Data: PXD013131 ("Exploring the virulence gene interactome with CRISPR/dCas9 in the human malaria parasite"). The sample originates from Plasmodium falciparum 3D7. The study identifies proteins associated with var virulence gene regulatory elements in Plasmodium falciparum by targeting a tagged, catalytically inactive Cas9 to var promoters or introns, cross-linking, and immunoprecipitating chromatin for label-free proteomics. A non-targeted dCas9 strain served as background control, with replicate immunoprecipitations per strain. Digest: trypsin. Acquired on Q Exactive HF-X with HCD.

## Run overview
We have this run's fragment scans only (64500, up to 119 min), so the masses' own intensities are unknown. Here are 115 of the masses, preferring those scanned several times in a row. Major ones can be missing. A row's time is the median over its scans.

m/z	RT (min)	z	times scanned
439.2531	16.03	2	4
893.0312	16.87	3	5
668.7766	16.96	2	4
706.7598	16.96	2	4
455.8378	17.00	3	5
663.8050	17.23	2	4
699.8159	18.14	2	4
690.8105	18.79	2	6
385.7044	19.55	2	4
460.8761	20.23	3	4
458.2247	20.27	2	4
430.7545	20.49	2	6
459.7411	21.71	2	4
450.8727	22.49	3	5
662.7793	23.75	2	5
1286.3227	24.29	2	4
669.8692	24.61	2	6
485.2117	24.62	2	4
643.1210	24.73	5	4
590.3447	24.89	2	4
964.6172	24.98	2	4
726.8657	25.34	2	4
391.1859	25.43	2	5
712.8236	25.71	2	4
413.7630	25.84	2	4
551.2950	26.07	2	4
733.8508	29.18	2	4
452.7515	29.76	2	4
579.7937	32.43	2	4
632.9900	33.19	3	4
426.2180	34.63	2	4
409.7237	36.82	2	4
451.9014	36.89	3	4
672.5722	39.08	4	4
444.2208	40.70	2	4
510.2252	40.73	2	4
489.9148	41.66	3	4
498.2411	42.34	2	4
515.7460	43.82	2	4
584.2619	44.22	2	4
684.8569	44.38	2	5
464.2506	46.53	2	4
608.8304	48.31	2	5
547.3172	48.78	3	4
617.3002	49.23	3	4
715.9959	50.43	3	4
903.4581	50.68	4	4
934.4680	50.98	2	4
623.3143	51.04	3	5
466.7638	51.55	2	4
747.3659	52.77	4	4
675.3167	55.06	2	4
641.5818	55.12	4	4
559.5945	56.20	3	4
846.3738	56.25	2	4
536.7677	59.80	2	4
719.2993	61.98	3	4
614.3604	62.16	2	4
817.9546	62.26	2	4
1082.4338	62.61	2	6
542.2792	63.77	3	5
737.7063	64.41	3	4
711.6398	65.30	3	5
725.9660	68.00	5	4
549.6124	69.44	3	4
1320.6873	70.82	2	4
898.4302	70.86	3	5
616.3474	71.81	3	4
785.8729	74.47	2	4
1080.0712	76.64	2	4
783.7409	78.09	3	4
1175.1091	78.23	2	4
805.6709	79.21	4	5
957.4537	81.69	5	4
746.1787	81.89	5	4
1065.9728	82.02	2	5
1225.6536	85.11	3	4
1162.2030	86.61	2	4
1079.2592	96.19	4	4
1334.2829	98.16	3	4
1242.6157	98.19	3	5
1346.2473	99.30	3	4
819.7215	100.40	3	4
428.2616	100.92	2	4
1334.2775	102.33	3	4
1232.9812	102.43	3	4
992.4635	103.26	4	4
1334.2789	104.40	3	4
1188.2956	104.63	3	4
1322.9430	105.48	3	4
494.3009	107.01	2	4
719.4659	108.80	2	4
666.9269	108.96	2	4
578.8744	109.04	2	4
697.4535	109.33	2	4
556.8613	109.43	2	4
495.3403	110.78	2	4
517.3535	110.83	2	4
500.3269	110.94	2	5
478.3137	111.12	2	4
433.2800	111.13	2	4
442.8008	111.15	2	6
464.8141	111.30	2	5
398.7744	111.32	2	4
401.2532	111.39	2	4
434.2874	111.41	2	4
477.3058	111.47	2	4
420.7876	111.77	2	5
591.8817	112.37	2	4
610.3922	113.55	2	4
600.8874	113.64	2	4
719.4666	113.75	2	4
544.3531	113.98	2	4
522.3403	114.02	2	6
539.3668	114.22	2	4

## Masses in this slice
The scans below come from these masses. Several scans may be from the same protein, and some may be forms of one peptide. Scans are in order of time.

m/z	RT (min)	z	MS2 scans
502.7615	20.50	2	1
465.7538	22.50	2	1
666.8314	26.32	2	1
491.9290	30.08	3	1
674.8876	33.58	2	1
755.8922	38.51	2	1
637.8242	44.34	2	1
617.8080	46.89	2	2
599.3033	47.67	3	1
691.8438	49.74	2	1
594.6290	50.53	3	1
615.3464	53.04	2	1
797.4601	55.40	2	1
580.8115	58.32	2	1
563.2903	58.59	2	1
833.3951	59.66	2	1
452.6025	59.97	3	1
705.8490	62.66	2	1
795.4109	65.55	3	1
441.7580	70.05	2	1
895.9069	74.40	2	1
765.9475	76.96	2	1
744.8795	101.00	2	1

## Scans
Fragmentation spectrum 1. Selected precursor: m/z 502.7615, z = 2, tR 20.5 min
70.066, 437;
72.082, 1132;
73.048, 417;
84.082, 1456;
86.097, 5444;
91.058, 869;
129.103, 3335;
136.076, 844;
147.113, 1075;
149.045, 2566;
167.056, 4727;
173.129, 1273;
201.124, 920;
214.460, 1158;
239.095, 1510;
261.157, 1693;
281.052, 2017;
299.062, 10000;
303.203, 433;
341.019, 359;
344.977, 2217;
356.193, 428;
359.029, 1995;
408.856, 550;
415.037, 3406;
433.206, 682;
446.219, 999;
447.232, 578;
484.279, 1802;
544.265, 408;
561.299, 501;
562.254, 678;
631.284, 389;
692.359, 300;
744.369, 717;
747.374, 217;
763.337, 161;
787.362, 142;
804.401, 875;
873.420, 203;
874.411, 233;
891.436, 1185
Suggested sequence: ISGWKGDNK
Confidence in the match: 0.99
What each peak is:
70.066, 437 "?";
72.082, 1132 "?";
73.048, 417 "?";
84.082, 1456 "Imm-K-NH3";
86.097, 5444 "Imm-L/I";
91.058, 869 "?";
129.103, 3335 "y1-H2O";
136.076, 844 "?";
147.113, 1075 "y1";
149.045, 2566 "?";
167.056, 4727 "?";
173.129, 1273 "a2";
201.124, 920 "b2";
214.460, 1158 "?";
239.095, 1510 "?";
261.157, 1693 "y2";
281.052, 2017 "?";
299.062, 10000 "?";
303.203, 433 "?";
341.019, 359 "?";
344.977, 2217 "?";
356.193, 428 "?";
359.029, 1995 "?";
408.856, 550 "?";
415.037, 3406 "?";
433.206, 682 "y4";
446.219, 999 "y8²⁺";
447.232, 578 "?";
484.279, 1802 "?";
544.265, 408 "?";
561.299, 501 "y5";
562.254, 678 "?";
631.284, 389 "?";
692.359, 300 "?";
744.369, 717 "b7";
747.374, 217 "y6";
763.337, 161 "?";
787.362, 142 "?";
804.401, 875 "y7";
873.420, 203 "y8-H2O";
874.411, 233 "y8-NH3";
891.436, 1185 "y8"

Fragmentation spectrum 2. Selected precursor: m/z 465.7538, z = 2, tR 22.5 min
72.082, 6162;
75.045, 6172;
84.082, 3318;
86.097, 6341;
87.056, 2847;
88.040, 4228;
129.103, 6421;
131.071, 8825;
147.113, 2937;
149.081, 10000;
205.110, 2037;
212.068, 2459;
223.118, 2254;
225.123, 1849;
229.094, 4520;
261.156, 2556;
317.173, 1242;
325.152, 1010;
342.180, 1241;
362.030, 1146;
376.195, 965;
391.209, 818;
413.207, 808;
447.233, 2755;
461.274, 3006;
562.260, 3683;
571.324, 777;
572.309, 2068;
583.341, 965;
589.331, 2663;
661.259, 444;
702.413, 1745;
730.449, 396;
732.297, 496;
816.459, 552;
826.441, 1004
Suggested sequence: NNIQSLNK
Confidence in the match: 0.95
What each peak is:
72.082, 6162 "?";
75.045, 6172 "?";
84.082, 3318 "Imm-K-NH3";
86.097, 6341 "Imm-L/I";
87.056, 2847 "a1";
88.040, 4228 "?";
129.103, 6421 "y1-H2O";
131.071, 8825 "?";
147.113, 2937 "y1";
149.081, 10000 "?";
205.110, 2037 "?";
212.068, 2459 "b2-NH3";
223.118, 2254 "?";
225.123, 1849 "?";
229.094, 4520 "b2";
261.156, 2556 "y2";
317.173, 1242 "?";
325.152, 1010 "b3-NH3";
342.180, 1241 "b3";
362.030, 1146 "?";
376.195, 965 "?";
391.209, 818 "?";
413.207, 808 "?";
447.233, 2755 "?";
461.274, 3006 "y4";
562.260, 3683 "?";
571.324, 777 "y5-H2O";
572.309, 2068 "y5-NH3";
583.341, 965 "?";
589.331, 2663 "y5";
661.259, 444 "?";
702.413, 1745 "y6";
730.449, 396 "?";
732.297, 496 "?";
816.459, 552 "y7";
826.441, 1004 "?"

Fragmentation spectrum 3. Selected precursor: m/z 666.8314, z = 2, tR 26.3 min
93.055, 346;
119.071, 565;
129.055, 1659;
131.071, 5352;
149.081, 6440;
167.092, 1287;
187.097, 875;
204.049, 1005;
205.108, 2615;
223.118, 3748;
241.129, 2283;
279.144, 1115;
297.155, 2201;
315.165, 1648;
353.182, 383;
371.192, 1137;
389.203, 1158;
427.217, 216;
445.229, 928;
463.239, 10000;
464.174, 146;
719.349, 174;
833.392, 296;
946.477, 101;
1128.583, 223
Suggested sequence: IGDTLNNTSNQR
Confidence in the match: 0.90
What each peak is:
93.055, 346 "?";
119.071, 565 "?";
129.055, 1659 "?";
131.071, 5352 "?";
149.081, 6440 "?";
167.092, 1287 "?";
187.097, 875 "?";
204.049, 1005 "?";
205.108, 2615 "?";
223.118, 3748 "?";
241.129, 2283 "?";
279.144, 1115 "?";
297.155, 2201 "?";
315.165, 1648 "?";
353.182, 383 "?";
371.192, 1137 "?";
389.203, 1158 "?";
427.217, 216 "?";
445.229, 928 "?";
463.239, 10000 "?";
464.174, 146 "?";
719.349, 174 "y6";
833.392, 296 "y7";
946.477, 101 "y8";
1128.583, 223 "?"

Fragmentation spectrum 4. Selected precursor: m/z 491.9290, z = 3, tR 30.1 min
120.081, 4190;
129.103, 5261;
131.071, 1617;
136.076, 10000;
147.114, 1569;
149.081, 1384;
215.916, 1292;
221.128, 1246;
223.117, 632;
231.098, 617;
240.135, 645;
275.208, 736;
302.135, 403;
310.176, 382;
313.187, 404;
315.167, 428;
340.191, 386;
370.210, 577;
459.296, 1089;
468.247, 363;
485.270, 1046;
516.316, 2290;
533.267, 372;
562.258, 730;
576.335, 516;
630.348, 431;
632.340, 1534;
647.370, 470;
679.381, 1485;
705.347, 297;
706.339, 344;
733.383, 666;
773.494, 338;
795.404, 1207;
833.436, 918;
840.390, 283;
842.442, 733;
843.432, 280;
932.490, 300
Suggested sequence: KENLFYYGPSKK
Confidence in the match: 0.99
What each peak is:
120.081, 4190 "Imm-F";
129.103, 5261 "y1-H2O";
131.071, 1617 "?";
136.076, 10000 "Imm-Y";
147.114, 1569 "y1";
149.081, 1384 "?";
215.916, 1292 "?";
221.128, 1246 "?";
223.117, 632 "?";
231.098, 617 "?";
240.135, 645 "b2-H2O";
275.208, 736 "y2";
302.135, 403 "?";
310.176, 382 "?";
313.187, 404 "int PSK";
315.167, 428 "?";
340.191, 386 "y6²⁺";
370.210, 577 "int GPSK";
459.296, 1089 "y4";
468.247, 363 "b4-NH3";
485.270, 1046 "b4";
516.316, 2290 "y5";
533.267, 372 "?";
562.258, 730 "?";
576.335, 516 "?";
630.348, 431 "?";
632.340, 1534 "b5";
647.370, 470 "?";
679.381, 1485 "y6";
705.347, 297 "?";
706.339, 344 "?";
733.383, 666 "?";
773.494, 338 "?";
795.404, 1207 "b6";
833.436, 918 "?";
840.390, 283 "?";
842.442, 733 "y7";
843.432, 280 "?";
932.490, 300 "?"

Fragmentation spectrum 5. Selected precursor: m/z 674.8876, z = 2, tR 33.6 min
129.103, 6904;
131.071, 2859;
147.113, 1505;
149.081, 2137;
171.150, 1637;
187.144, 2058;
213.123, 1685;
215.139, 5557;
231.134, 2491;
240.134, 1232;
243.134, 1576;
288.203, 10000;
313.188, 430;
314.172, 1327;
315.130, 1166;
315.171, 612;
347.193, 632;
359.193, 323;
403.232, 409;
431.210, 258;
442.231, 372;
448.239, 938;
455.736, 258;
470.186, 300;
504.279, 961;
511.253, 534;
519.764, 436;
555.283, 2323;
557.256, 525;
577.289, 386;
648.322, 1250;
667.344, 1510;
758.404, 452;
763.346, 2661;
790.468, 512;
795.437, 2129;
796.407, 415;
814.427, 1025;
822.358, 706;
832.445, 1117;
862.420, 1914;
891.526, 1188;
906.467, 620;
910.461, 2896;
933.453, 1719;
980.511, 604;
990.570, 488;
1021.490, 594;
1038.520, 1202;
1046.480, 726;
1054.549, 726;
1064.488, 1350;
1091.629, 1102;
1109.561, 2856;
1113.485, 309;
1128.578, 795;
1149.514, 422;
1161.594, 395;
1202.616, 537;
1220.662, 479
Suggested sequence: KETVTAVLSTTAK
Confidence in the match: 0.90
What each peak is:
129.103, 6904 "y1-H2O";
131.071, 2859 "?";
147.113, 1505 "y1";
149.081, 2137 "?";
171.150, 1637 "?";
187.144, 2058 "?";
213.123, 1685 "?";
215.139, 5557 "?";
231.134, 2491 "?";
240.134, 1232 "b2-H2O";
243.134, 1576 "?";
288.203, 10000 "?";
313.188, 430 "?";
314.172, 1327 "?";
315.130, 1166 "?";
315.171, 612 "?";
347.193, 632 "?";
359.193, 323 "b3";
403.232, 409 "?";
431.210, 258 "?";
442.231, 372 "?";
448.239, 938 "?";
455.736, 258 "?";
470.186, 300 "?";
504.279, 961 "?";
511.253, 534 "?";
519.764, 436 "?";
555.283, 2323 "?";
557.256, 525 "?";
577.289, 386 "?";
648.322, 1250 "?";
667.344, 1510 "?";
758.404, 452 "?";
763.346, 2661 "?";
790.468, 512 "y8";
795.437, 2129 "?";
796.407, 415 "?";
814.427, 1025 "?";
822.358, 706 "?";
832.445, 1117 "?";
862.420, 1914 "?";
891.526, 1188 "y9";
906.467, 620 "?";
910.461, 2896 "?";
933.453, 1719 "?";
980.511, 604 "?";
990.570, 488 "y10";
1021.490, 594 "?";
1038.520, 1202 "?";
1046.480, 726 "?";
1054.549, 726 "?";
1064.488, 1350 "?";
1091.629, 1102 "y11";
1109.561, 2856 "?";
1113.485, 309 "?";
1128.578, 795 "?";
1149.514, 422 "?";
1161.594, 395 "?";
1202.616, 537 "?";
1220.662, 479 "y12"

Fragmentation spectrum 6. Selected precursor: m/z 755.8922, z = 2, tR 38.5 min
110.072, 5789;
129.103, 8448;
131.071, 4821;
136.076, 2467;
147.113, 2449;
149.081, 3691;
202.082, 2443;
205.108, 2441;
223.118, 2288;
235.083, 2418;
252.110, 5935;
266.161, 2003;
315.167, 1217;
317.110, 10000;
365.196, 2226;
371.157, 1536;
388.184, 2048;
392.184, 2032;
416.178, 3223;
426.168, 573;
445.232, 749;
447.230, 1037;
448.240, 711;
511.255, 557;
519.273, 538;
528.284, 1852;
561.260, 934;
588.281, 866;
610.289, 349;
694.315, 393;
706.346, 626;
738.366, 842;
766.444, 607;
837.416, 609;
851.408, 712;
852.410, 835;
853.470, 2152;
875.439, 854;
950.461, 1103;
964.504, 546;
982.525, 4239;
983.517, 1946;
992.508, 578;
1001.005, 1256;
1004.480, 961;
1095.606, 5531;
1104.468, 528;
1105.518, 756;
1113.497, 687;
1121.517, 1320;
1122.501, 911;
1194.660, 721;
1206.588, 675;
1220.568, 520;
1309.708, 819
Suggested sequence: SNDVIESTNYLKK
Confidence in the match: 0.99
What each peak is:
110.072, 5789 "?";
129.103, 8448 "y1-H2O";
131.071, 4821 "?";
136.076, 2467 "Imm-Y";
147.113, 2449 "y1";
149.081, 3691 "?";
202.082, 2443 "b2";
205.108, 2441 "?";
223.118, 2288 "?";
235.083, 2418 "?";
252.110, 5935 "?";
266.161, 2003 "?";
315.167, 1217 "?";
317.110, 10000 "b3";
365.196, 2226 "?";
371.157, 1536 "?";
388.184, 2048 "a4";
392.184, 2032 "?";
416.178, 3223 "b4";
426.168, 573 "?";
445.232, 749 "?";
447.230, 1037 "?";
448.240, 711 "?";
511.255, 557 "b5-H2O";
519.273, 538 "?";
528.284, 1852 "?";
561.260, 934 "?";
588.281, 866 "?";
610.289, 349 "?";
694.315, 393 "?";
706.346, 626 "?";
738.366, 842 "?";
766.444, 607 "y6";
837.416, 609 "?";
851.408, 712 "?";
852.410, 835 "?";
853.470, 2152 "y7";
875.439, 854 "?";
950.461, 1103 "?";
964.504, 546 "y8-H2O";
982.525, 4239 "y8";
983.517, 1946 "?";
992.508, 578 "?";
1001.005, 1256 "?";
1004.480, 961 "?";
1095.606, 5531 "y9";
1104.468, 528 "?";
1105.518, 756 "?";
1113.497, 687 "?";
1121.517, 1320 "?";
1122.501, 911 "?";
1194.660, 721 "y10";
1206.588, 675 "?";
1220.568, 520 "?";
1309.708, 819 "y11"

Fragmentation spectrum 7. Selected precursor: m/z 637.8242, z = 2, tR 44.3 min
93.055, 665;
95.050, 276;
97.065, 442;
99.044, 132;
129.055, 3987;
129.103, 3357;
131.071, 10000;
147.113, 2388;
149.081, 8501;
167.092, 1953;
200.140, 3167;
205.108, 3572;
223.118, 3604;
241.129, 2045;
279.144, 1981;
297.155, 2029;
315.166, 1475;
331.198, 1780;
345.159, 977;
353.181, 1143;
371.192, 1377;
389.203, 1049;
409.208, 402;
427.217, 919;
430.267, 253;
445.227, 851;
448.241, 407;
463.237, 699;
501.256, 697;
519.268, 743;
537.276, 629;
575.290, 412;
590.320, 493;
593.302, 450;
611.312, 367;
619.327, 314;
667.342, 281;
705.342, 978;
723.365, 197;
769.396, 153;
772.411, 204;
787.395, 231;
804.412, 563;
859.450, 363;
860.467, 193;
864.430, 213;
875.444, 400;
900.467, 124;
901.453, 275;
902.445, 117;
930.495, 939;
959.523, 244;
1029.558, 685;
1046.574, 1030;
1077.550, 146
Suggested sequence: NMVASINDVPSK
Confidence in the match: 0.90
What each peak is:
93.055, 665 "?";
95.050, 276 "?";
97.065, 442 "?";
99.044, 132 "?";
129.055, 3987 "?";
129.103, 3357 "y1-H2O";
131.071, 10000 "?";
147.113, 2388 "y1";
149.081, 8501 "?";
167.092, 1953 "?";
200.140, 3167 "?";
205.108, 3572 "?";
223.118, 3604 "?";
241.129, 2045 "?";
279.144, 1981 "?";
297.155, 2029 "?";
315.166, 1475 "?";
331.198, 1780 "y3";
345.159, 977 "b3";
353.181, 1143 "?";
371.192, 1377 "?";
389.203, 1049 "?";
409.208, 402 "?";
427.217, 919 "?";
430.267, 253 "y4";
445.227, 851 "?";
448.241, 407 "?";
463.237, 699 "?";
501.256, 697 "?";
519.268, 743 "?";
537.276, 629 "?";
575.290, 412 "?";
590.320, 493 "?";
593.302, 450 "?";
611.312, 367 "?";
619.327, 314 "?";
667.342, 281 "?";
705.342, 978 "?";
723.365, 197 "?";
769.396, 153 "?";
772.411, 204 "?";
787.395, 231 "?";
804.412, 563 "?";
859.450, 363 "y8";
860.467, 193 "?";
864.430, 213 "?";
875.444, 400 "?";
900.467, 124 "?";
901.453, 275 "?";
902.445, 117 "?";
930.495, 939 "y9";
959.523, 244 "?";
1029.558, 685 "y10";
1046.574, 1030 "?";
1077.550, 146 "?"

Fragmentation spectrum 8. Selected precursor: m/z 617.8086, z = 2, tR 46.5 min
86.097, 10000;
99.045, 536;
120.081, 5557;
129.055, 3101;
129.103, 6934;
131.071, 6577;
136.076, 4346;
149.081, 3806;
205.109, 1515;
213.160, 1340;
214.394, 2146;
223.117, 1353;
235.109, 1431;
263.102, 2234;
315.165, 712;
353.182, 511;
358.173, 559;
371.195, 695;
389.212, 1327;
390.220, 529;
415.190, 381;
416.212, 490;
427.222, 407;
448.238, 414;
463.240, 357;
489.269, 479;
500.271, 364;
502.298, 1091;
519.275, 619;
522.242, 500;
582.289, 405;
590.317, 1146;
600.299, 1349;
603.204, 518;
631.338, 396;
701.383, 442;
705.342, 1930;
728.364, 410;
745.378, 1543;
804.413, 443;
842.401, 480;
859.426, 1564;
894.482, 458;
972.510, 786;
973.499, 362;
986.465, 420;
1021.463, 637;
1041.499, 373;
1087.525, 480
Suggested sequence: FDINNEINQK
Confidence in the match: 0.99
What each peak is:
86.097, 10000 "Imm-L/I";
99.045, 536 "?";
120.081, 5557 "Imm-F";
129.055, 3101 "?";
129.103, 6934 "y1-H2O";
131.071, 6577 "?";
136.076, 4346 "?";
149.081, 3806 "?";
205.109, 1515 "?";
213.160, 1340 "?";
214.394, 2146 "?";
223.117, 1353 "?";
235.109, 1431 "a2";
263.102, 2234 "b2";
315.165, 712 "?";
353.182, 511 "?";
358.173, 559 "b3-H2O";
371.195, 695 "?";
389.212, 1327 "y3";
390.220, 529 "?";
415.190, 381 "?";
416.212, 490 "?";
427.222, 407 "?";
448.238, 414 "?";
463.240, 357 "?";
489.269, 479 "?";
500.271, 364 "?";
502.298, 1091 "y4";
519.275, 619 "?";
522.242, 500 "?";
582.289, 405 "?";
590.317, 1146 "?";
600.299, 1349 "?";
603.204, 518 "?";
631.338, 396 "y5";
701.383, 442 "?";
705.342, 1930 "?";
728.364, 410 "y6-NH3";
745.378, 1543 "y6";
804.413, 443 "?";
842.401, 480 "y7-NH3";
859.426, 1564 "y7";
894.482, 458 "?";
972.510, 786 "y8";
973.499, 362 "?";
986.465, 420 "?";
1021.463, 637 "?";
1041.499, 373 "?";
1087.525, 480 "y9"

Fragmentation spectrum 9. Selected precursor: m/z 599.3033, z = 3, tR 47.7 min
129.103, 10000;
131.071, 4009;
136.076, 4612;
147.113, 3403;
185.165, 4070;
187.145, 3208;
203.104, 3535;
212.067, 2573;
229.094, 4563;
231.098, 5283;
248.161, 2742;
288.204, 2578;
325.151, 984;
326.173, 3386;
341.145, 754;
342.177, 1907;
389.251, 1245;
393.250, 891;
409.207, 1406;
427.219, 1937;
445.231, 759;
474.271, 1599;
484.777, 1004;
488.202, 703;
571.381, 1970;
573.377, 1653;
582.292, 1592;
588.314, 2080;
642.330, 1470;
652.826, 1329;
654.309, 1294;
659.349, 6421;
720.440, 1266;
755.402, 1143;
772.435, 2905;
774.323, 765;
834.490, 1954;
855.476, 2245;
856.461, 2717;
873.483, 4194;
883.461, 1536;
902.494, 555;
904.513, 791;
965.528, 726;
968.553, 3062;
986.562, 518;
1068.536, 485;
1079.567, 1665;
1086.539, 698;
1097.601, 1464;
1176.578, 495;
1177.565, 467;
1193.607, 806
Suggested sequence: NNLMQNNMNFALNKK via the M+2 peak
Confidence in the match: 0.90
What each peak is:
129.103, 10000 "y1-H2O";
131.071, 4009 "?";
136.076, 4612 "?";
147.113, 3403 "y1";
185.165, 4070 "?";
187.145, 3208 "?";
203.104, 3535 "?";
212.067, 2573 "b2-NH3";
229.094, 4563 "b2";
231.098, 5283 "?";
248.161, 2742 "?";
288.204, 2578 "?";
325.151, 984 "b3-NH3";
326.173, 3386 "?";
341.145, 754 "?";
342.177, 1907 "b3";
389.251, 1245 "y3";
393.250, 891 "?";
409.207, 1406 "?";
427.219, 1937 "?";
445.231, 759 "?";
474.271, 1599 "?";
484.777, 1004 "?";
488.202, 703 "?";
571.381, 1970 "?";
573.377, 1653 "y5";
582.292, 1592 "?";
588.314, 2080 "?";
642.330, 1470 "?";
652.826, 1329 "y11-NH3²⁺";
654.309, 1294 "?";
659.349, 6421 "?";
720.440, 1266 "y6";
755.402, 1143 "?";
772.435, 2905 "?";
774.323, 765 "?";
834.490, 1954 "y7";
855.476, 2245 "?";
856.461, 2717 "?";
873.483, 4194 "?";
883.461, 1536 "?";
902.494, 555 "?";
904.513, 791 "?";
965.528, 726 "y8";
968.553, 3062 "?";
986.562, 518 "?";
1068.536, 485 "?";
1079.567, 1665 "y9";
1086.539, 698 "?";
1097.601, 1464 "?";
1176.578, 495 "y10-NH3";
1177.565, 467 "?";
1193.607, 806 "y10"

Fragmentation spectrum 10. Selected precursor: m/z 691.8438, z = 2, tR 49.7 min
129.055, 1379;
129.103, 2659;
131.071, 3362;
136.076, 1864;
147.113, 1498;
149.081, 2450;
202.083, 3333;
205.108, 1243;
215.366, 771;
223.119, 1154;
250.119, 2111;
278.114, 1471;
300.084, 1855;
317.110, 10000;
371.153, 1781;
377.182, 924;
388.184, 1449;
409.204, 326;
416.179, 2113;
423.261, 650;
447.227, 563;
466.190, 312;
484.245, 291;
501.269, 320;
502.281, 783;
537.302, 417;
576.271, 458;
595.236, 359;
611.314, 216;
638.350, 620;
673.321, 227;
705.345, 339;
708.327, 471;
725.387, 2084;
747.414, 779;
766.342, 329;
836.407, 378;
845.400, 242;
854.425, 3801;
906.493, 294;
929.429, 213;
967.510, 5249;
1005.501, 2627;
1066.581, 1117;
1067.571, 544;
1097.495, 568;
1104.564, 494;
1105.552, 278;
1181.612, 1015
Relative to scan 6, this peptide measures about 128.10 Da lighter. Recurring here: that scan's b2, b3, b4 and y1. Shifted by that mass: scan 6's y6 to 638.350 (y5 here), y7 to 725.387 (y6 here), y8 to 854.425 (y7 here), y9 to 967.510 (y8 here), y10 to 1066.581 (y9 here).
Suggested sequence: SNDVIESTNYLK
Confidence in the match: 0.99
What each peak is:
129.055, 1379 "?";
129.103, 2659 "y1-H2O";
131.071, 3362 "?";
136.076, 1864 "Imm-Y";
147.113, 1498 "y1";
149.081, 2450 "?";
202.083, 3333 "b2";
205.108, 1243 "?";
215.366, 771 "?";
223.119, 1154 "?";
250.119, 2111 "int NY-CO";
278.114, 1471 "int NY";
300.084, 1855 "b3-NH3";
317.110, 10000 "b3";
371.153, 1781 "?";
377.182, 924 "?";
388.184, 1449 "a4";
409.204, 326 "?";
416.179, 2113 "b4";
423.261, 650 "y3";
447.227, 563 "?";
466.190, 312 "int STNY";
484.245, 291 "?";
501.269, 320 "?";
502.281, 783 "?";
537.302, 417 "y4";
576.271, 458 "?";
595.236, 359 "?";
611.314, 216 "?";
638.350, 620 "y5";
673.321, 227 "?";
705.345, 339 "?";
708.327, 471 "?";
725.387, 2084 "y6";
747.414, 779 "?";
766.342, 329 "?";
836.407, 378 "?";
845.400, 242 "?";
854.425, 3801 "y7";
906.493, 294 "?";
929.429, 213 "?";
967.510, 5249 "y8";
1005.501, 2627 "?";
1066.581, 1117 "y9";
1067.571, 544 "?";
1097.495, 568 "?";
1104.564, 494 "?";
1105.552, 278 "?";
1181.612, 1015 "y10"

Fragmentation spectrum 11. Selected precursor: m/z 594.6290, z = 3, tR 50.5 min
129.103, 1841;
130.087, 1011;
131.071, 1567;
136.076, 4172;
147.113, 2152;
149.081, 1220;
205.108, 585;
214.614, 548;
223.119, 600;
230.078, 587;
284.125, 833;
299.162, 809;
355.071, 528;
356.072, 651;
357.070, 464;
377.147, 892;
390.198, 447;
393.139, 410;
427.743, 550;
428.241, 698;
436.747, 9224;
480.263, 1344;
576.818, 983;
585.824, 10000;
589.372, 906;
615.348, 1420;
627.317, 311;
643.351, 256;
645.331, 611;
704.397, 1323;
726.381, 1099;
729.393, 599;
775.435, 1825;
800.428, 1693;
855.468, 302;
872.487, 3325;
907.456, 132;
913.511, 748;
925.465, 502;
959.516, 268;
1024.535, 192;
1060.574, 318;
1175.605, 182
Suggested sequence: ESLYNDFIANPKNEK
Confidence in the match: 0.99
What each peak is:
129.103, 1841 "y1-H2O";
130.087, 1011 "y1-NH3";
131.071, 1567 "?";
136.076, 4172 "Imm-Y";
147.113, 2152 "y1";
149.081, 1220 "?";
205.108, 585 "?";
214.614, 548 "?";
223.119, 600 "?";
230.078, 587 "?";
284.125, 833 "?";
299.162, 809 "?";
355.071, 528 "?";
356.072, 651 "?";
357.070, 464 "?";
377.147, 892 "int NDF";
390.198, 447 "y3";
393.139, 410 "int YND";
427.743, 550 "?";
428.241, 698 "?";
436.747, 9224 "?";
480.263, 1344 "?";
576.818, 983 "?";
585.824, 10000 "?";
589.372, 906 "?";
615.348, 1420 "y5";
627.317, 311 "?";
643.351, 256 "?";
645.331, 611 "y11²⁺";
704.397, 1323 "?";
726.381, 1099 "?";
729.393, 599 "y6";
775.435, 1825 "?";
800.428, 1693 "y7";
855.468, 302 "?";
872.487, 3325 "?";
907.456, 132 "?";
913.511, 748 "y8";
925.465, 502 "?";
959.516, 268 "?";
1024.535, 192 "?";
1060.574, 318 "y9";
1175.605, 182 "y10"

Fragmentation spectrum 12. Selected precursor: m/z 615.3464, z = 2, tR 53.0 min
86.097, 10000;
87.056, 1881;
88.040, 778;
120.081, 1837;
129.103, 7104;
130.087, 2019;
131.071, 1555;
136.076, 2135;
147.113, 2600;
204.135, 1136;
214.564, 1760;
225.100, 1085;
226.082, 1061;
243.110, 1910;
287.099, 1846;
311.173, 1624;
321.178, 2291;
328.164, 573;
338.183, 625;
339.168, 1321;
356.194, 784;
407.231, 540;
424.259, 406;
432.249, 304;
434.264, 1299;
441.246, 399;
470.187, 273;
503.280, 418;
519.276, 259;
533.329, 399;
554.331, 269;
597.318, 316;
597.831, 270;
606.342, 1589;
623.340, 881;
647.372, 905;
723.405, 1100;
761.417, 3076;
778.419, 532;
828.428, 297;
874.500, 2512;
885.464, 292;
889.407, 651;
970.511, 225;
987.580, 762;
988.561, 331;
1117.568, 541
Suggested sequence: QNIINNVLSSK
Confidence in the match: 0.99
What each peak is:
86.097, 10000 "Imm-L/I";
87.056, 1881 "Imm-N";
88.040, 778 "?";
120.081, 1837 "?";
129.103, 7104 "y1-H2O";
130.087, 2019 "y1-NH3";
131.071, 1555 "?";
136.076, 2135 "?";
147.113, 2600 "y1";
204.135, 1136 "?";
214.564, 1760 "?";
225.100, 1085 "b2-H2O";
226.082, 1061 "b2-NH3";
243.110, 1910 "b2";
287.099, 1846 "?";
311.173, 1624 "?";
321.178, 2291 "y3";
328.164, 573 "int NNV";
338.183, 625 "b3-H2O";
339.168, 1321 "b3-NH3";
356.194, 784 "b3";
407.231, 540 "?";
424.259, 406 "?";
432.249, 304 "?";
434.264, 1299 "y4";
441.246, 399 "int INNV";
470.187, 273 "?";
503.280, 418 "?";
519.276, 259 "?";
533.329, 399 "y5";
554.331, 269 "?";
597.318, 316 "?";
597.831, 270 "?";
606.342, 1589 "p-H2O²⁺";
623.340, 881 "?";
647.372, 905 "y6";
723.405, 1100 "?";
761.417, 3076 "y7";
778.419, 532 "b7-H2O";
828.428, 297 "?";
874.500, 2512 "y8";
885.464, 292 "?";
889.407, 651 "?";
970.511, 225 "?";
987.580, 762 "y9";
988.561, 331 "?";
1117.568, 541 "?"

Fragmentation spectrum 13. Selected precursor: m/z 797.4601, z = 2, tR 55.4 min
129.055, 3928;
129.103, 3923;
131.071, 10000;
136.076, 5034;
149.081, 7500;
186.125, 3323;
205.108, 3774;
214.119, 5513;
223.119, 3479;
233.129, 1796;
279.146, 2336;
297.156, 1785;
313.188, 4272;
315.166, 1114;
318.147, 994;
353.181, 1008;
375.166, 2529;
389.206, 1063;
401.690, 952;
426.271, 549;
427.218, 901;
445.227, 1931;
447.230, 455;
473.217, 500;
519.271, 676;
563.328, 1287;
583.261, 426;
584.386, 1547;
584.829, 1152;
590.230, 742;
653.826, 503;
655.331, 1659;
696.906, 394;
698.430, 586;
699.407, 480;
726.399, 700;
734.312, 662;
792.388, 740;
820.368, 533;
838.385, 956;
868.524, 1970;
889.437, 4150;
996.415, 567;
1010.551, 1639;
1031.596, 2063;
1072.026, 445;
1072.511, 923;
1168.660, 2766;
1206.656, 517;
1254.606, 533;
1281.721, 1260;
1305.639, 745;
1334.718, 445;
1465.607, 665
Suggested sequence: NVVIHYGINPVQLK
Confidence in the match: 0.99
What each peak is:
129.055, 3928 "?";
129.103, 3923 "y1-H2O";
131.071, 10000 "?";
136.076, 5034 "Imm-Y";
149.081, 7500 "?";
186.125, 3323 "a2";
205.108, 3774 "?";
214.119, 5513 "b2";
223.119, 3479 "?";
233.129, 1796 "?";
279.146, 2336 "?";
297.156, 1785 "?";
313.188, 4272 "b3";
315.166, 1114 "?";
318.147, 994 "?";
353.181, 1008 "?";
375.166, 2529 "?";
389.206, 1063 "?";
401.690, 952 "?";
426.271, 549 "b4";
427.218, 901 "?";
445.227, 1931 "?";
447.230, 455 "?";
473.217, 500 "?";
519.271, 676 "?";
563.328, 1287 "b5";
583.261, 426 "?";
584.386, 1547 "y5";
584.829, 1152 "y10²⁺";
590.230, 742 "?";
653.826, 503 "?";
655.331, 1659 "?";
696.906, 394 "?";
698.430, 586 "y6";
699.407, 480 "?";
726.399, 700 "b6";
734.312, 662 "?";
792.388, 740 "?";
820.368, 533 "?";
838.385, 956 "?";
868.524, 1970 "y8";
889.437, 4150 "?";
996.415, 567 "?";
1010.551, 1639 "b9";
1031.596, 2063 "y9";
1072.026, 445 "?";
1072.511, 923 "?";
1168.660, 2766 "y10";
1206.656, 517 "b11";
1254.606, 533 "?";
1281.721, 1260 "y11";
1305.639, 745 "?";
1334.718, 445 "b12";
1465.607, 665 "?"

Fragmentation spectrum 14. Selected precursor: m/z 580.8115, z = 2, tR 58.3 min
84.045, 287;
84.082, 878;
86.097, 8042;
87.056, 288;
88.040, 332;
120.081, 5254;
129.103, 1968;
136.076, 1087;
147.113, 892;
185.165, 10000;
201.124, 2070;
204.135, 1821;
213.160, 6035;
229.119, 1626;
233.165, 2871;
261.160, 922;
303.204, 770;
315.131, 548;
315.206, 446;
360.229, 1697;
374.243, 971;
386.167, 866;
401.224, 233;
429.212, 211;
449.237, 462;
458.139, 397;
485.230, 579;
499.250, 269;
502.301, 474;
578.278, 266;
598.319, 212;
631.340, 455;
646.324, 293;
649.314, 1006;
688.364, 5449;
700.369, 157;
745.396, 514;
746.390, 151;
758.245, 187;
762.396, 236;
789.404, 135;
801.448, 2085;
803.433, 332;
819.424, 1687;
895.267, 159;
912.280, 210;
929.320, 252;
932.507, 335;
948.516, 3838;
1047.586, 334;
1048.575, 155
Suggested sequence: DLIGIAETGSGK
Confidence in the match: 0.98
What each peak is:
84.045, 287 "Imm-E-H2O";
84.082, 878 "Imm-K-NH3";
86.097, 8042 "Imm-L/I";
87.056, 288 "?";
88.040, 332 "a1";
120.081, 5254 "?";
129.103, 1968 "y1-H2O";
136.076, 1087 "?";
147.113, 892 "y1";
185.165, 10000 "?";
201.124, 2070 "a2";
204.135, 1821 "y2";
213.160, 6035 "?";
229.119, 1626 "b2";
233.165, 2871 "?";
261.160, 922 "?";
303.204, 770 "?";
315.131, 548 "?";
315.206, 446 "?";
360.229, 1697 "?";
374.243, 971 "?";
386.167, 866 "?";
401.224, 233 "?";
429.212, 211 "?";
449.237, 462 "y5";
458.139, 397 "?";
485.230, 579 "?";
499.250, 269 "?";
502.301, 474 "?";
578.278, 266 "y6";
598.319, 212 "?";
631.340, 455 "?";
646.324, 293 "?";
649.314, 1006 "y7";
688.364, 5449 "?";
700.369, 157 "?";
745.396, 514 "?";
746.390, 151 "?";
758.245, 187 "?";
762.396, 236 "y8";
789.404, 135 "?";
801.448, 2085 "?";
803.433, 332 "?";
819.424, 1687 "y9";
895.267, 159 "?";
912.280, 210 "?";
929.320, 252 "?";
932.507, 335 "y10";
948.516, 3838 "?";
1047.586, 334 "?";
1048.575, 155 "?"
Another precursor seems to contribute: LVFLGEQAVGK/2 at m/z 580.84, with b2 213.160, y3 303.204, b3 360.229, y4 374.243, y5 502.301, y6 631.340, y7 688.364, y8 801.448, y9 948.516, y10 1047.586

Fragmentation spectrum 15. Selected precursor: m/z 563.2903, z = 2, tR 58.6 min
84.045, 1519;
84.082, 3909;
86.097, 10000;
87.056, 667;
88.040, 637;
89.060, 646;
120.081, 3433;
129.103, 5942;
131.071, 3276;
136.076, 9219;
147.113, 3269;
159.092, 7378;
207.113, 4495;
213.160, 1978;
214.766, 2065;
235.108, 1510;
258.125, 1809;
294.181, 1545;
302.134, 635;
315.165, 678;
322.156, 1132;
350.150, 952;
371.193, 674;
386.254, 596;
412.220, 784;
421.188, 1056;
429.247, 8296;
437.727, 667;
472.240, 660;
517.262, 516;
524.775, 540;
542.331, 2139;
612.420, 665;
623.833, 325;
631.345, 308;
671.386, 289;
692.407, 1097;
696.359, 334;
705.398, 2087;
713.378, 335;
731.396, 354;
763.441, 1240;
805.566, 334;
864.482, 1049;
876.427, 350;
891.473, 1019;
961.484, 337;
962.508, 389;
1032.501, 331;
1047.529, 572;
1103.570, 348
Suggested sequence: YAWYIPNAK
Confidence in the match: 0.99
What each peak is:
84.045, 1519 "?";
84.082, 3909 "Imm-K-NH3";
86.097, 10000 "Imm-L/I";
87.056, 667 "Imm-N";
88.040, 637 "?";
89.060, 646 "?";
120.081, 3433 "?";
129.103, 5942 "y1-H2O";
131.071, 3276 "?";
136.076, 9219 "Imm-Y";
147.113, 3269 "y1";
159.092, 7378 "Imm-W";
207.113, 4495 "a2";
213.160, 1978 "?";
214.766, 2065 "?";
235.108, 1510 "b2";
258.125, 1809 "int AW";
294.181, 1545 "?";
302.134, 635 "?";
315.165, 678 "y3-NH3";
322.156, 1132 "int WY-CO";
350.150, 952 "int WY";
371.193, 674 "?";
386.254, 596 "?";
412.220, 784 "y4-NH3";
421.188, 1056 "b3";
429.247, 8296 "y4";
437.727, 667 "y7-NH3²⁺";
472.240, 660 "?";
517.262, 516 "?";
524.775, 540 "?";
542.331, 2139 "y5";
612.420, 665 "?";
623.833, 325 "?";
631.345, 308 "?";
671.386, 289 "?";
692.407, 1097 "?";
696.359, 334 "?";
705.398, 2087 "y6";
713.378, 335 "?";
731.396, 354 "?";
763.441, 1240 "?";
805.566, 334 "?";
864.482, 1049 "?";
876.427, 350 "?";
891.473, 1019 "y7";
961.484, 337 "?";
962.508, 389 "y8";
1032.501, 331 "?";
1047.529, 572 "?";
1103.570, 348 "?"

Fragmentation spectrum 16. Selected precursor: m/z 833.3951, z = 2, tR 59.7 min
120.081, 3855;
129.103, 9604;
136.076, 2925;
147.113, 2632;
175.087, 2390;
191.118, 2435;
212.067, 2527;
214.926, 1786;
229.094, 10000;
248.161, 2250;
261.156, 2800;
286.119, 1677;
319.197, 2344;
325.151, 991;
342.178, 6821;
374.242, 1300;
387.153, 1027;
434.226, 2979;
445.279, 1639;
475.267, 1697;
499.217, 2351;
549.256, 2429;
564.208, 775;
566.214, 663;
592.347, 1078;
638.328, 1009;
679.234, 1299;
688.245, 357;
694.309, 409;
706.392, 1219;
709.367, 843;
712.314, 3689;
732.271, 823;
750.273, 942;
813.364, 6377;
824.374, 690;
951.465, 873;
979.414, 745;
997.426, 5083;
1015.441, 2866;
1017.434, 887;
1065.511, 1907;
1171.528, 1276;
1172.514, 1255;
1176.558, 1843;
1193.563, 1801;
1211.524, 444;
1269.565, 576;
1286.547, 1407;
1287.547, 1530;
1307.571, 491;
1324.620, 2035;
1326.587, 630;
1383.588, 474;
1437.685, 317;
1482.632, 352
Suggested sequence: NNLMQNNMNFALNK
Confidence in the match: 0.99
What each peak is:
120.081, 3855 "Imm-F";
129.103, 9604 "y1-H2O";
136.076, 2925 "?";
147.113, 2632 "y1";
175.087, 2390 "?";
191.118, 2435 "?";
212.067, 2527 "b2-NH3";
214.926, 1786 "?";
229.094, 10000 "b2";
248.161, 2250 "?";
261.156, 2800 "y2";
286.119, 1677 "?";
319.197, 2344 "?";
325.151, 991 "b3-NH3";
342.178, 6821 "b3";
374.242, 1300 "y3";
387.153, 1027 "?";
434.226, 2979 "?";
445.279, 1639 "y4";
475.267, 1697 "?";
499.217, 2351 "?";
549.256, 2429 "?";
564.208, 775 "?";
566.214, 663 "?";
592.347, 1078 "y5";
638.328, 1009 "?";
679.234, 1299 "?";
688.245, 357 "?";
694.309, 409 "?";
706.392, 1219 "y6";
709.367, 843 "?";
712.314, 3689 "?";
732.271, 823 "?";
750.273, 942 "?";
813.364, 6377 "?";
824.374, 690 "?";
951.465, 873 "y8";
979.414, 745 "?";
997.426, 5083 "?";
1015.441, 2866 "?";
1017.434, 887 "?";
1065.511, 1907 "y9";
1171.528, 1276 "?";
1172.514, 1255 "?";
1176.558, 1843 "y10-NH3";
1193.563, 1801 "y10";
1211.524, 444 "?";
1269.565, 576 "?";
1286.547, 1407 "?";
1287.547, 1530 "?";
1307.571, 491 "y11-NH3";
1324.620, 2035 "y11";
1326.587, 630 "?";
1383.588, 474 "?";
1437.685, 317 "y12";
1482.632, 352 "?"

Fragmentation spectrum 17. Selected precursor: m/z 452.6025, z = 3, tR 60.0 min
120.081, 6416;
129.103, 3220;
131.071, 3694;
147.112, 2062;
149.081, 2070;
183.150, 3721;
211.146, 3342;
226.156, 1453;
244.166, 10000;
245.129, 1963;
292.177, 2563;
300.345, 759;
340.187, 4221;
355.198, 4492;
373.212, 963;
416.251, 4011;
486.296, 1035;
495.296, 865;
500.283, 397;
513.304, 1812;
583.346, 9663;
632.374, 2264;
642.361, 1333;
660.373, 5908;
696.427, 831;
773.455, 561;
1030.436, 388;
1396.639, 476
Suggested sequence: KSSLPFLPIEPK
Confidence in the match: 0.99
What each peak is:
120.081, 6416 "Imm-F";
129.103, 3220 "y1-H2O";
131.071, 3694 "?";
147.112, 2062 "y1";
149.081, 2070 "?";
183.150, 3721 "int LP-CO";
211.146, 3342 "int LP";
226.156, 1453 "y2-H2O";
244.166, 10000 "y2";
245.129, 1963 "int PF";
292.177, 2563 "y5²⁺";
300.345, 759 "?";
340.187, 4221 "int PIE";
355.198, 4492 "y3-H2O";
373.212, 963 "y3";
416.251, 4011 "b4";
486.296, 1035 "y4";
495.296, 865 "b5-H2O";
500.283, 397 "?";
513.304, 1812 "b5";
583.346, 9663 "y5";
632.374, 2264 "a6";
642.361, 1333 "b6-H2O";
660.373, 5908 "b6";
696.427, 831 "y6";
773.455, 561 "b7";
1030.436, 388 "?";
1396.639, 476 "?"

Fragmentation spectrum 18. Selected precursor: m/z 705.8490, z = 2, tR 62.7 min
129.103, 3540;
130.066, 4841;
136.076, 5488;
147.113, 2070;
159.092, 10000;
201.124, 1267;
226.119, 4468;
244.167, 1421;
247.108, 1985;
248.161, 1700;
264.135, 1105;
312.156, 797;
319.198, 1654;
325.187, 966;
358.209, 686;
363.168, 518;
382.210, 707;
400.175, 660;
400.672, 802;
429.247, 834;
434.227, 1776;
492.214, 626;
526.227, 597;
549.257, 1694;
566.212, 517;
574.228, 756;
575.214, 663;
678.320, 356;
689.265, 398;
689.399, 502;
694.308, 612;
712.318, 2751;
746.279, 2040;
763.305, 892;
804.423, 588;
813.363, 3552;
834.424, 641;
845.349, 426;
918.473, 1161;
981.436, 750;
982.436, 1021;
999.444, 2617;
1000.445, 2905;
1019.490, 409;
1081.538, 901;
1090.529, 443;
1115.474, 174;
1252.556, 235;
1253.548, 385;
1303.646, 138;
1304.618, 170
Relative to scan 11, this peptide measures about 371.18 Da lighter. Shared peaks include scan 11's y1. Moved by the same mass: scan 11's y5 to 244.167 (y2 here), y6 to 358.209 (y3 here), y7 to 429.247 (y4 here), y9 to 689.399 (y6 here), y10 to 804.423 (y7 here).
Suggested sequence: ESLYNDFIANPK
Confidence in the match: 0.99
What each peak is:
129.103, 3540 "y1-H2O";
130.066, 4841 "?";
136.076, 5488 "Imm-Y";
147.113, 2070 "y1";
159.092, 10000 "?";
201.124, 1267 "?";
226.119, 4468 "?";
244.167, 1421 "y2";
247.108, 1985 "?";
248.161, 1700 "?";
264.135, 1105 "?";
312.156, 797 "b3-H2O";
319.198, 1654 "?";
325.187, 966 "?";
358.209, 686 "y3";
363.168, 518 "?";
382.210, 707 "?";
400.175, 660 "?";
400.672, 802 "?";
429.247, 834 "y4";
434.227, 1776 "?";
492.214, 626 "?";
526.227, 597 "?";
549.257, 1694 "?";
566.212, 517 "?";
574.228, 756 "?";
575.214, 663 "?";
678.320, 356 "?";
689.265, 398 "?";
689.399, 502 "y6";
694.308, 612 "?";
712.318, 2751 "?";
746.279, 2040 "?";
763.305, 892 "?";
804.423, 588 "y7";
813.363, 3552 "?";
834.424, 641 "?";
845.349, 426 "?";
918.473, 1161 "y8";
981.436, 750 "?";
982.436, 1021 "?";
999.444, 2617 "?";
1000.445, 2905 "?";
1019.490, 409 "?";
1081.538, 901 "y9";
1090.529, 443 "?";
1115.474, 174 "?";
1252.556, 235 "?";
1253.548, 385 "?";
1303.646, 138 "?";
1304.618, 170 "?"

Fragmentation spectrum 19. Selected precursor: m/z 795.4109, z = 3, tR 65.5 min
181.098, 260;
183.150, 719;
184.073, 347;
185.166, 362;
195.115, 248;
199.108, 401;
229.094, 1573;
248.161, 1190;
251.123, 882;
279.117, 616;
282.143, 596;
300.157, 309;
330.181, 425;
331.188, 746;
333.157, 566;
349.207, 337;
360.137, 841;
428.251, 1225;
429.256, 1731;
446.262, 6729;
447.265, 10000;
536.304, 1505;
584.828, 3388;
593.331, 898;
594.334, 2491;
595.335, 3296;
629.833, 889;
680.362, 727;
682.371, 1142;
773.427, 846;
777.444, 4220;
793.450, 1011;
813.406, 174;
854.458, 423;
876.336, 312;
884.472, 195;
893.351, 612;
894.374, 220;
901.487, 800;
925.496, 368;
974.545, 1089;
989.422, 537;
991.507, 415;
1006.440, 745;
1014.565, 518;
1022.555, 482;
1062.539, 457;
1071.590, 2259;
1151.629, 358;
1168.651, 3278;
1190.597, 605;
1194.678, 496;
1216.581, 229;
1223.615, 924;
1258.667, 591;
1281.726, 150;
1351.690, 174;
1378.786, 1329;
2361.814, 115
Suggested sequence: NNMYQQNIPLPPPINNFNKK
Confidence in the match: 0.90
What each peak is:
181.098, 260 "?";
183.150, 719 "?";
184.073, 347 "?";
185.166, 362 "?";
195.115, 248 "?";
199.108, 401 "?";
229.094, 1573 "b2";
248.161, 1190 "?";
251.123, 882 "?";
279.117, 616 "?";
282.143, 596 "?";
300.157, 309 "?";
330.181, 425 "?";
331.188, 746 "?";
333.157, 566 "?";
349.207, 337 "?";
360.137, 841 "b3";
428.251, 1225 "?";
429.256, 1731 "?";
446.262, 6729 "?";
447.265, 10000 "?";
536.304, 1505 "y9²⁺";
584.828, 3388 "y10²⁺";
593.331, 898 "?";
594.334, 2491 "?";
595.335, 3296 "?";
629.833, 889 "?";
680.362, 727 "?";
682.371, 1142 "?";
773.427, 846 "?";
777.444, 4220 "?";
793.450, 1011 "?";
813.406, 174 "?";
854.458, 423 "?";
876.336, 312 "b7-NH3";
884.472, 195 "?";
893.351, 612 "b7";
894.374, 220 "?";
901.487, 800 "?";
925.496, 368 "?";
974.545, 1089 "y8";
989.422, 537 "b8-NH3";
991.507, 415 "?";
1006.440, 745 "b8";
1014.565, 518 "?";
1022.555, 482 "?";
1062.539, 457 "?";
1071.590, 2259 "y9";
1151.629, 358 "y10-NH3";
1168.651, 3278 "y10";
1190.597, 605 "?";
1194.678, 496 "?";
1216.581, 229 "b10";
1223.615, 924 "?";
1258.667, 591 "?";
1281.726, 150 "y11";
1351.690, 174 "?";
1378.786, 1329 "y12";
2361.814, 115 "?"

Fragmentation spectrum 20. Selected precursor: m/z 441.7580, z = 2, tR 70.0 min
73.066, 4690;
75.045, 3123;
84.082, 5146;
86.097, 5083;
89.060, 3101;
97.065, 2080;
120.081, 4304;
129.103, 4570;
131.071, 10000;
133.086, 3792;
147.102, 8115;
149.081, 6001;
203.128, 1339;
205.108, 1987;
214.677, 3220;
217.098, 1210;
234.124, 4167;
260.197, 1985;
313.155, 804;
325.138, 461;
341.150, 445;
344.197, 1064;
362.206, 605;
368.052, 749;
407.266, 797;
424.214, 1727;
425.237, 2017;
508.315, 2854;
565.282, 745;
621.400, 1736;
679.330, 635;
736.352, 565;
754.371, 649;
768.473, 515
Suggested sequence: NFLTFLK
Confidence in the match: 0.90
What each peak is:
73.066, 4690 "?";
75.045, 3123 "?";
84.082, 5146 "Imm-K-NH3";
86.097, 5083 "Imm-L/I";
89.060, 3101 "?";
97.065, 2080 "?";
120.081, 4304 "Imm-F";
129.103, 4570 "y1-H2O";
131.071, 10000 "?";
133.086, 3792 "?";
147.102, 8115 "?";
149.081, 6001 "?";
203.128, 1339 "?";
205.108, 1987 "?";
214.677, 3220 "?";
217.098, 1210 "?";
234.124, 4167 "a2";
260.197, 1985 "y2";
313.155, 804 "?";
325.138, 461 "?";
341.150, 445 "?";
344.197, 1064 "int FLT-H2O";
362.206, 605 "int FLT";
368.052, 749 "?";
407.266, 797 "y3";
424.214, 1727 "?";
425.237, 2017 "?";
508.315, 2854 "y4";
565.282, 745 "?";
621.400, 1736 "y5";
679.330, 635 "?";
736.352, 565 "?";
754.371, 649 "?";
768.473, 515 "y6"

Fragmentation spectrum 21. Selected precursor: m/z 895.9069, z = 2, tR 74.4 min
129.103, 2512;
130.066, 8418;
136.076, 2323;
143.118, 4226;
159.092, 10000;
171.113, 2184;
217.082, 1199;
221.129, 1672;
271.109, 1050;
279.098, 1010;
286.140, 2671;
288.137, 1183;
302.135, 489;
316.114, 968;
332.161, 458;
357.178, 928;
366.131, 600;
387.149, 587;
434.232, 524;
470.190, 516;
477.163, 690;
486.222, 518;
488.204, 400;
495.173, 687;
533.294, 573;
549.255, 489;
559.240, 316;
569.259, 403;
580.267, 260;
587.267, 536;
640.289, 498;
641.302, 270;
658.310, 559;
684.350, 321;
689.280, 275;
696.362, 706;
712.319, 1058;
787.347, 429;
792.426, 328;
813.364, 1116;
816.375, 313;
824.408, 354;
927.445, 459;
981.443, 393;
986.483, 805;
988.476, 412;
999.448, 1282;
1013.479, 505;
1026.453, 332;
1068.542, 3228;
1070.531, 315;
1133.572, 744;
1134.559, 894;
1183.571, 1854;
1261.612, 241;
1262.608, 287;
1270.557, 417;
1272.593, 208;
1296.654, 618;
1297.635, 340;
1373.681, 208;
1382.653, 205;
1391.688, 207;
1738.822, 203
Suggested sequence: YDSEIDPFQYSEGLK
Confidence in the match: 0.99
What each peak is:
129.103, 2512 "y1-H2O";
130.066, 8418 "?";
136.076, 2323 "Imm-Y";
143.118, 4226 "?";
159.092, 10000 "?";
171.113, 2184 "?";
217.082, 1199 "?";
221.129, 1672 "?";
271.109, 1050 "?";
279.098, 1010 "b2";
286.140, 2671 "?";
288.137, 1183 "?";
302.135, 489 "?";
316.114, 968 "?";
332.161, 458 "?";
357.178, 928 "?";
366.131, 600 "b3";
387.149, 587 "?";
434.232, 524 "?";
470.190, 516 "?";
477.163, 690 "b4-H2O";
486.222, 518 "?";
488.204, 400 "?";
495.173, 687 "b4";
533.294, 573 "y5";
549.255, 489 "?";
559.240, 316 "?";
569.259, 403 "?";
580.267, 260 "?";
587.267, 536 "?";
640.289, 498 "?";
641.302, 270 "?";
658.310, 559 "?";
684.350, 321 "?";
689.280, 275 "?";
696.362, 706 "y6";
712.319, 1058 "?";
787.347, 429 "?";
792.426, 328 "?";
813.364, 1116 "?";
816.375, 313 "?";
824.408, 354 "y7";
927.445, 459 "?";
981.443, 393 "?";
986.483, 805 "?";
988.476, 412 "?";
999.448, 1282 "?";
1013.479, 505 "?";
1026.453, 332 "?";
1068.542, 3228 "y9";
1070.531, 315 "?";
1133.572, 744 "?";
1134.559, 894 "?";
1183.571, 1854 "y10";
1261.612, 241 "?";
1262.608, 287 "?";
1270.557, 417 "?";
1272.593, 208 "?";
1296.654, 618 "y11";
1297.635, 340 "?";
1373.681, 208 "?";
1382.653, 205 "?";
1391.688, 207 "?";
1738.822, 203 "?"

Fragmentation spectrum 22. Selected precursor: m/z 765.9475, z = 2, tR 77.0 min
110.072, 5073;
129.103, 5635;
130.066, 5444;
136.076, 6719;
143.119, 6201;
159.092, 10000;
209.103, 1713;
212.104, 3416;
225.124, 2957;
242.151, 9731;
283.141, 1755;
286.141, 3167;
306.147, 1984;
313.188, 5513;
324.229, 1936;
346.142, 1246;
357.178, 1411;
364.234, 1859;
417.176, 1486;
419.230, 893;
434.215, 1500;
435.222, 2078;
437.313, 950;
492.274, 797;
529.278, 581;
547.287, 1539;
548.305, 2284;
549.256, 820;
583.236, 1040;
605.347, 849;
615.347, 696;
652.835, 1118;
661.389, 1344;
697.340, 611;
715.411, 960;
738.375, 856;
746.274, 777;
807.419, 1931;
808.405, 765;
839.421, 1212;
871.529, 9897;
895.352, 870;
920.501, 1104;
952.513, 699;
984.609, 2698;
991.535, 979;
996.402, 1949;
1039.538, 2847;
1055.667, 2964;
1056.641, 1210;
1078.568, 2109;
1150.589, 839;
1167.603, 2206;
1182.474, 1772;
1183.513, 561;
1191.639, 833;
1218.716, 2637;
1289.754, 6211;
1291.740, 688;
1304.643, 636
Suggested sequence: IQAYALPIILSSNK
Confidence in the match: 0.99
What each peak is:
110.072, 5073 "?";
129.103, 5635 "y1-H2O";
130.066, 5444 "?";
136.076, 6719 "Imm-Y";
143.119, 6201 "?";
159.092, 10000 "?";
209.103, 1713 "?";
212.104, 3416 "?";
225.124, 2957 "b2-NH3";
242.151, 9731 "b2";
283.141, 1755 "?";
286.141, 3167 "?";
306.147, 1984 "int AYA";
313.188, 5513 "b3";
324.229, 1936 "int LPI";
346.142, 1246 "?";
357.178, 1411 "?";
364.234, 1859 "?";
417.176, 1486 "?";
419.230, 893 "int AYAL";
434.215, 1500 "?";
435.222, 2078 "y4";
437.313, 950 "int LPII";
492.274, 797 "?";
529.278, 581 "b5-H2O";
547.287, 1539 "b5";
548.305, 2284 "y5";
549.256, 820 "?";
583.236, 1040 "?";
605.347, 849 "?";
615.347, 696 "?";
652.835, 1118 "?";
661.389, 1344 "y6";
697.340, 611 "?";
715.411, 960 "?";
738.375, 856 "?";
746.274, 777 "?";
807.419, 1931 "?";
808.405, 765 "?";
839.421, 1212 "?";
871.529, 9897 "y8";
895.352, 870 "?";
920.501, 1104 "?";
952.513, 699 "?";
984.609, 2698 "y9";
991.535, 979 "?";
996.402, 1949 "?";
1039.538, 2847 "?";
1055.667, 2964 "?";
1056.641, 1210 "?";
1078.568, 2109 "?";
1150.589, 839 "?";
1167.603, 2206 "?";
1182.474, 1772 "?";
1183.513, 561 "?";
1191.639, 833 "?";
1218.716, 2637 "y11";
1289.754, 6211 "y12";
1291.740, 688 "?";
1304.643, 636 "?"

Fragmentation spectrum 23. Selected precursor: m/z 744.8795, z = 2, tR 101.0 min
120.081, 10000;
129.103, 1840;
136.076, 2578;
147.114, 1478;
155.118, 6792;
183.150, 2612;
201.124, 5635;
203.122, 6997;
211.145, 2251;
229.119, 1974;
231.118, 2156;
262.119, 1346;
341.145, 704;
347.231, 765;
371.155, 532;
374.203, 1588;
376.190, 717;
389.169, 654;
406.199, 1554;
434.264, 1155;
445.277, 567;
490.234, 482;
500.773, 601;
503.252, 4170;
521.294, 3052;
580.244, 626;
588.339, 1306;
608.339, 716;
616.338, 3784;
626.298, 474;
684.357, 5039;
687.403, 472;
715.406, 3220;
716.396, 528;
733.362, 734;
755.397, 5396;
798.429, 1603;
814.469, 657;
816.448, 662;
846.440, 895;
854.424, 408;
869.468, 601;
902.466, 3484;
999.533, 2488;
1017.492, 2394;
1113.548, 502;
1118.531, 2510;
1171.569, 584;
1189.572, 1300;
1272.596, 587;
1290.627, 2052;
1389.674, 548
Suggested sequence: DIFNPFFYALNK
Confidence in the match: 0.99
What each peak is:
120.081, 10000 "Imm-F";
129.103, 1840 "y1-H2O";
136.076, 2578 "Imm-Y";
147.114, 1478 "y1";
155.118, 6792 "?";
183.150, 2612 "?";
201.124, 5635 "a2";
203.122, 6997 "?";
211.145, 2251 "?";
229.119, 1974 "b2";
231.118, 2156 "?";
262.119, 1346 "?";
341.145, 704 "?";
347.231, 765 "?";
371.155, 532 "?";
374.203, 1588 "?";
376.190, 717 "b3";
389.169, 654 "?";
406.199, 1554 "?";
434.264, 1155 "?";
445.277, 567 "y4";
490.234, 482 "b4";
500.773, 601 "?";
503.252, 4170 "?";
521.294, 3052 "?";
580.244, 626 "?";
588.339, 1306 "?";
608.339, 716 "y5";
616.338, 3784 "?";
626.298, 474 "int PFFYA";
684.357, 5039 "?";
687.403, 472 "?";
715.406, 3220 "?";
716.396, 528 "?";
733.362, 734 "?";
755.397, 5396 "y6";
798.429, 1603 "?";
814.469, 657 "?";
816.448, 662 "?";
846.440, 895 "?";
854.424, 408 "?";
869.468, 601 "?";
902.466, 3484 "y7";
999.533, 2488 "y8";
1017.492, 2394 "?";
1113.548, 502 "?";
1118.531, 2510 "?";
1171.569, 584 "?";
1189.572, 1300 "?";
1272.596, 587 "?";
1290.627, 2052 "?";
1389.674, 548 "?"

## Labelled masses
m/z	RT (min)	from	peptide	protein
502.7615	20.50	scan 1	ISGWKGDNK	Uncharacterized protein (C0H4U5)
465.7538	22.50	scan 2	NNIQSLNK	Uncharacterized protein (C0H4U5)
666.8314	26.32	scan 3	IGDTLNNTSNQR	RNA helicase (Q8IKP1)
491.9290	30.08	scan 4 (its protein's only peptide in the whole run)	KENLFYYGPSKK	Pyrroline-5-carboxylate reductase, putative (Q8IDC6) (rests on one peptide)
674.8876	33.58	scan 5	KETVTAVLSTTAK	26S proteasome regulatory subunit RPN2, putative (Q8IKH3)
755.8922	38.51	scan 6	SNDVIESTNYLKK	DnaJ protein, putative (Q8I2W2)
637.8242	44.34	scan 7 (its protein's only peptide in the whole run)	NMVASINDVPSK	Btz domain-containing protein (Q8ILU2) (rests on one peptide)
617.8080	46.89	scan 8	FDINNEINQK	26S proteasome regulatory subunit RPN2, putative (Q8IKH3)
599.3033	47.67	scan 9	NNLMQNNMNFALNKK via the M+2 peak	Uncharacterized protein (C0H4U5)
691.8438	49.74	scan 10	SNDVIESTNYLK	DnaJ protein, putative (Q8I2W2)
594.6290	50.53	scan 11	ESLYNDFIANPKNEK	TMEM205-like domain-containing protein (Q8I546)
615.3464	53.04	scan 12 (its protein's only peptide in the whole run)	QNIINNVLSSK	Nuclear migration protein nudC (Q8IAW7) (rests on one peptide)
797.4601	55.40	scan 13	NVVIHYGINPVQLK	Uncharacterized protein (C0H4U5)
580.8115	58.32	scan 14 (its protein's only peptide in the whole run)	DLIGIAETGSGK	RNA helicase (A0A5K1K868) (rests on one peptide)
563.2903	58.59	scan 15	YAWYIPNAK	Exported lipase 2 (Q8IK20)
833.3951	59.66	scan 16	NNLMQNNMNFALNK	Uncharacterized protein (C0H4U5)
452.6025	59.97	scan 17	KSSLPFLPIEPK	Uncharacterized protein (C0H4U5)
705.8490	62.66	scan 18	ESLYNDFIANPK	TMEM205-like domain-containing protein (Q8I546)
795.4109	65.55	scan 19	NNMYQQNIPLPPPINNFNKK	Uncharacterized protein (C0H4U5)
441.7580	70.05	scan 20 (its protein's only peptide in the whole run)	NFLTFLK	Uncharacterized protein (Q8IJZ2) (rests on one peptide)
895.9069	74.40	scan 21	YDSEIDPFQYSEGLK	Exported lipase 2 (Q8IK20)
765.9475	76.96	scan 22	IQAYALPIILSSNK	RNA helicase (Q8IKP1)
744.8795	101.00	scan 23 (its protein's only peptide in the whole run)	DIFNPFFYALNK	Cytochrome b-c1 complex subunit 9, putative (C0H4H6) (rests on one peptide)

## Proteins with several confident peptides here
- Scans 1, 2, 9, 13, 16, 17 and 19: 7 peptides of Uncharacterized protein (PF3D7_0813400, C0H4U5). These scans cover residues 43-64, 163-174, 392-400, 448-462 and 547-566 of its 659 residues.
- Scans 3 and 22: 2 peptides of RNA helicase (PF3D7_1459000, Q8IKP1). These scans cover residues 351-364 and 666-677 of its 741 residues.
- Scans 5 and 8: 2 peptides of 26S proteasome regulatory subunit RPN2, putative (PF3D7_1466300, Q8IKH3). These scans cover residues 175-184 and 982-994 of its 1172 residues.
- Scans 6 and 10: 2 peptides of DnaJ protein, putative (PF3D7_0919100, Q8I2W2). These scans cover residues 248-260 of its 370 residues.
- Scans 11 and 18: 2 peptides of TMEM205-like domain-containing protein (PF3D7_1237700, Q8I546). These scans cover residues 160-174 of its 210 residues.
- Scans 15 and 21: 2 peptides of Exported lipase 2 (PF3D7_1001600, Q8IK20). These scans cover residues 234-242 and 541-555 of its 763 residues.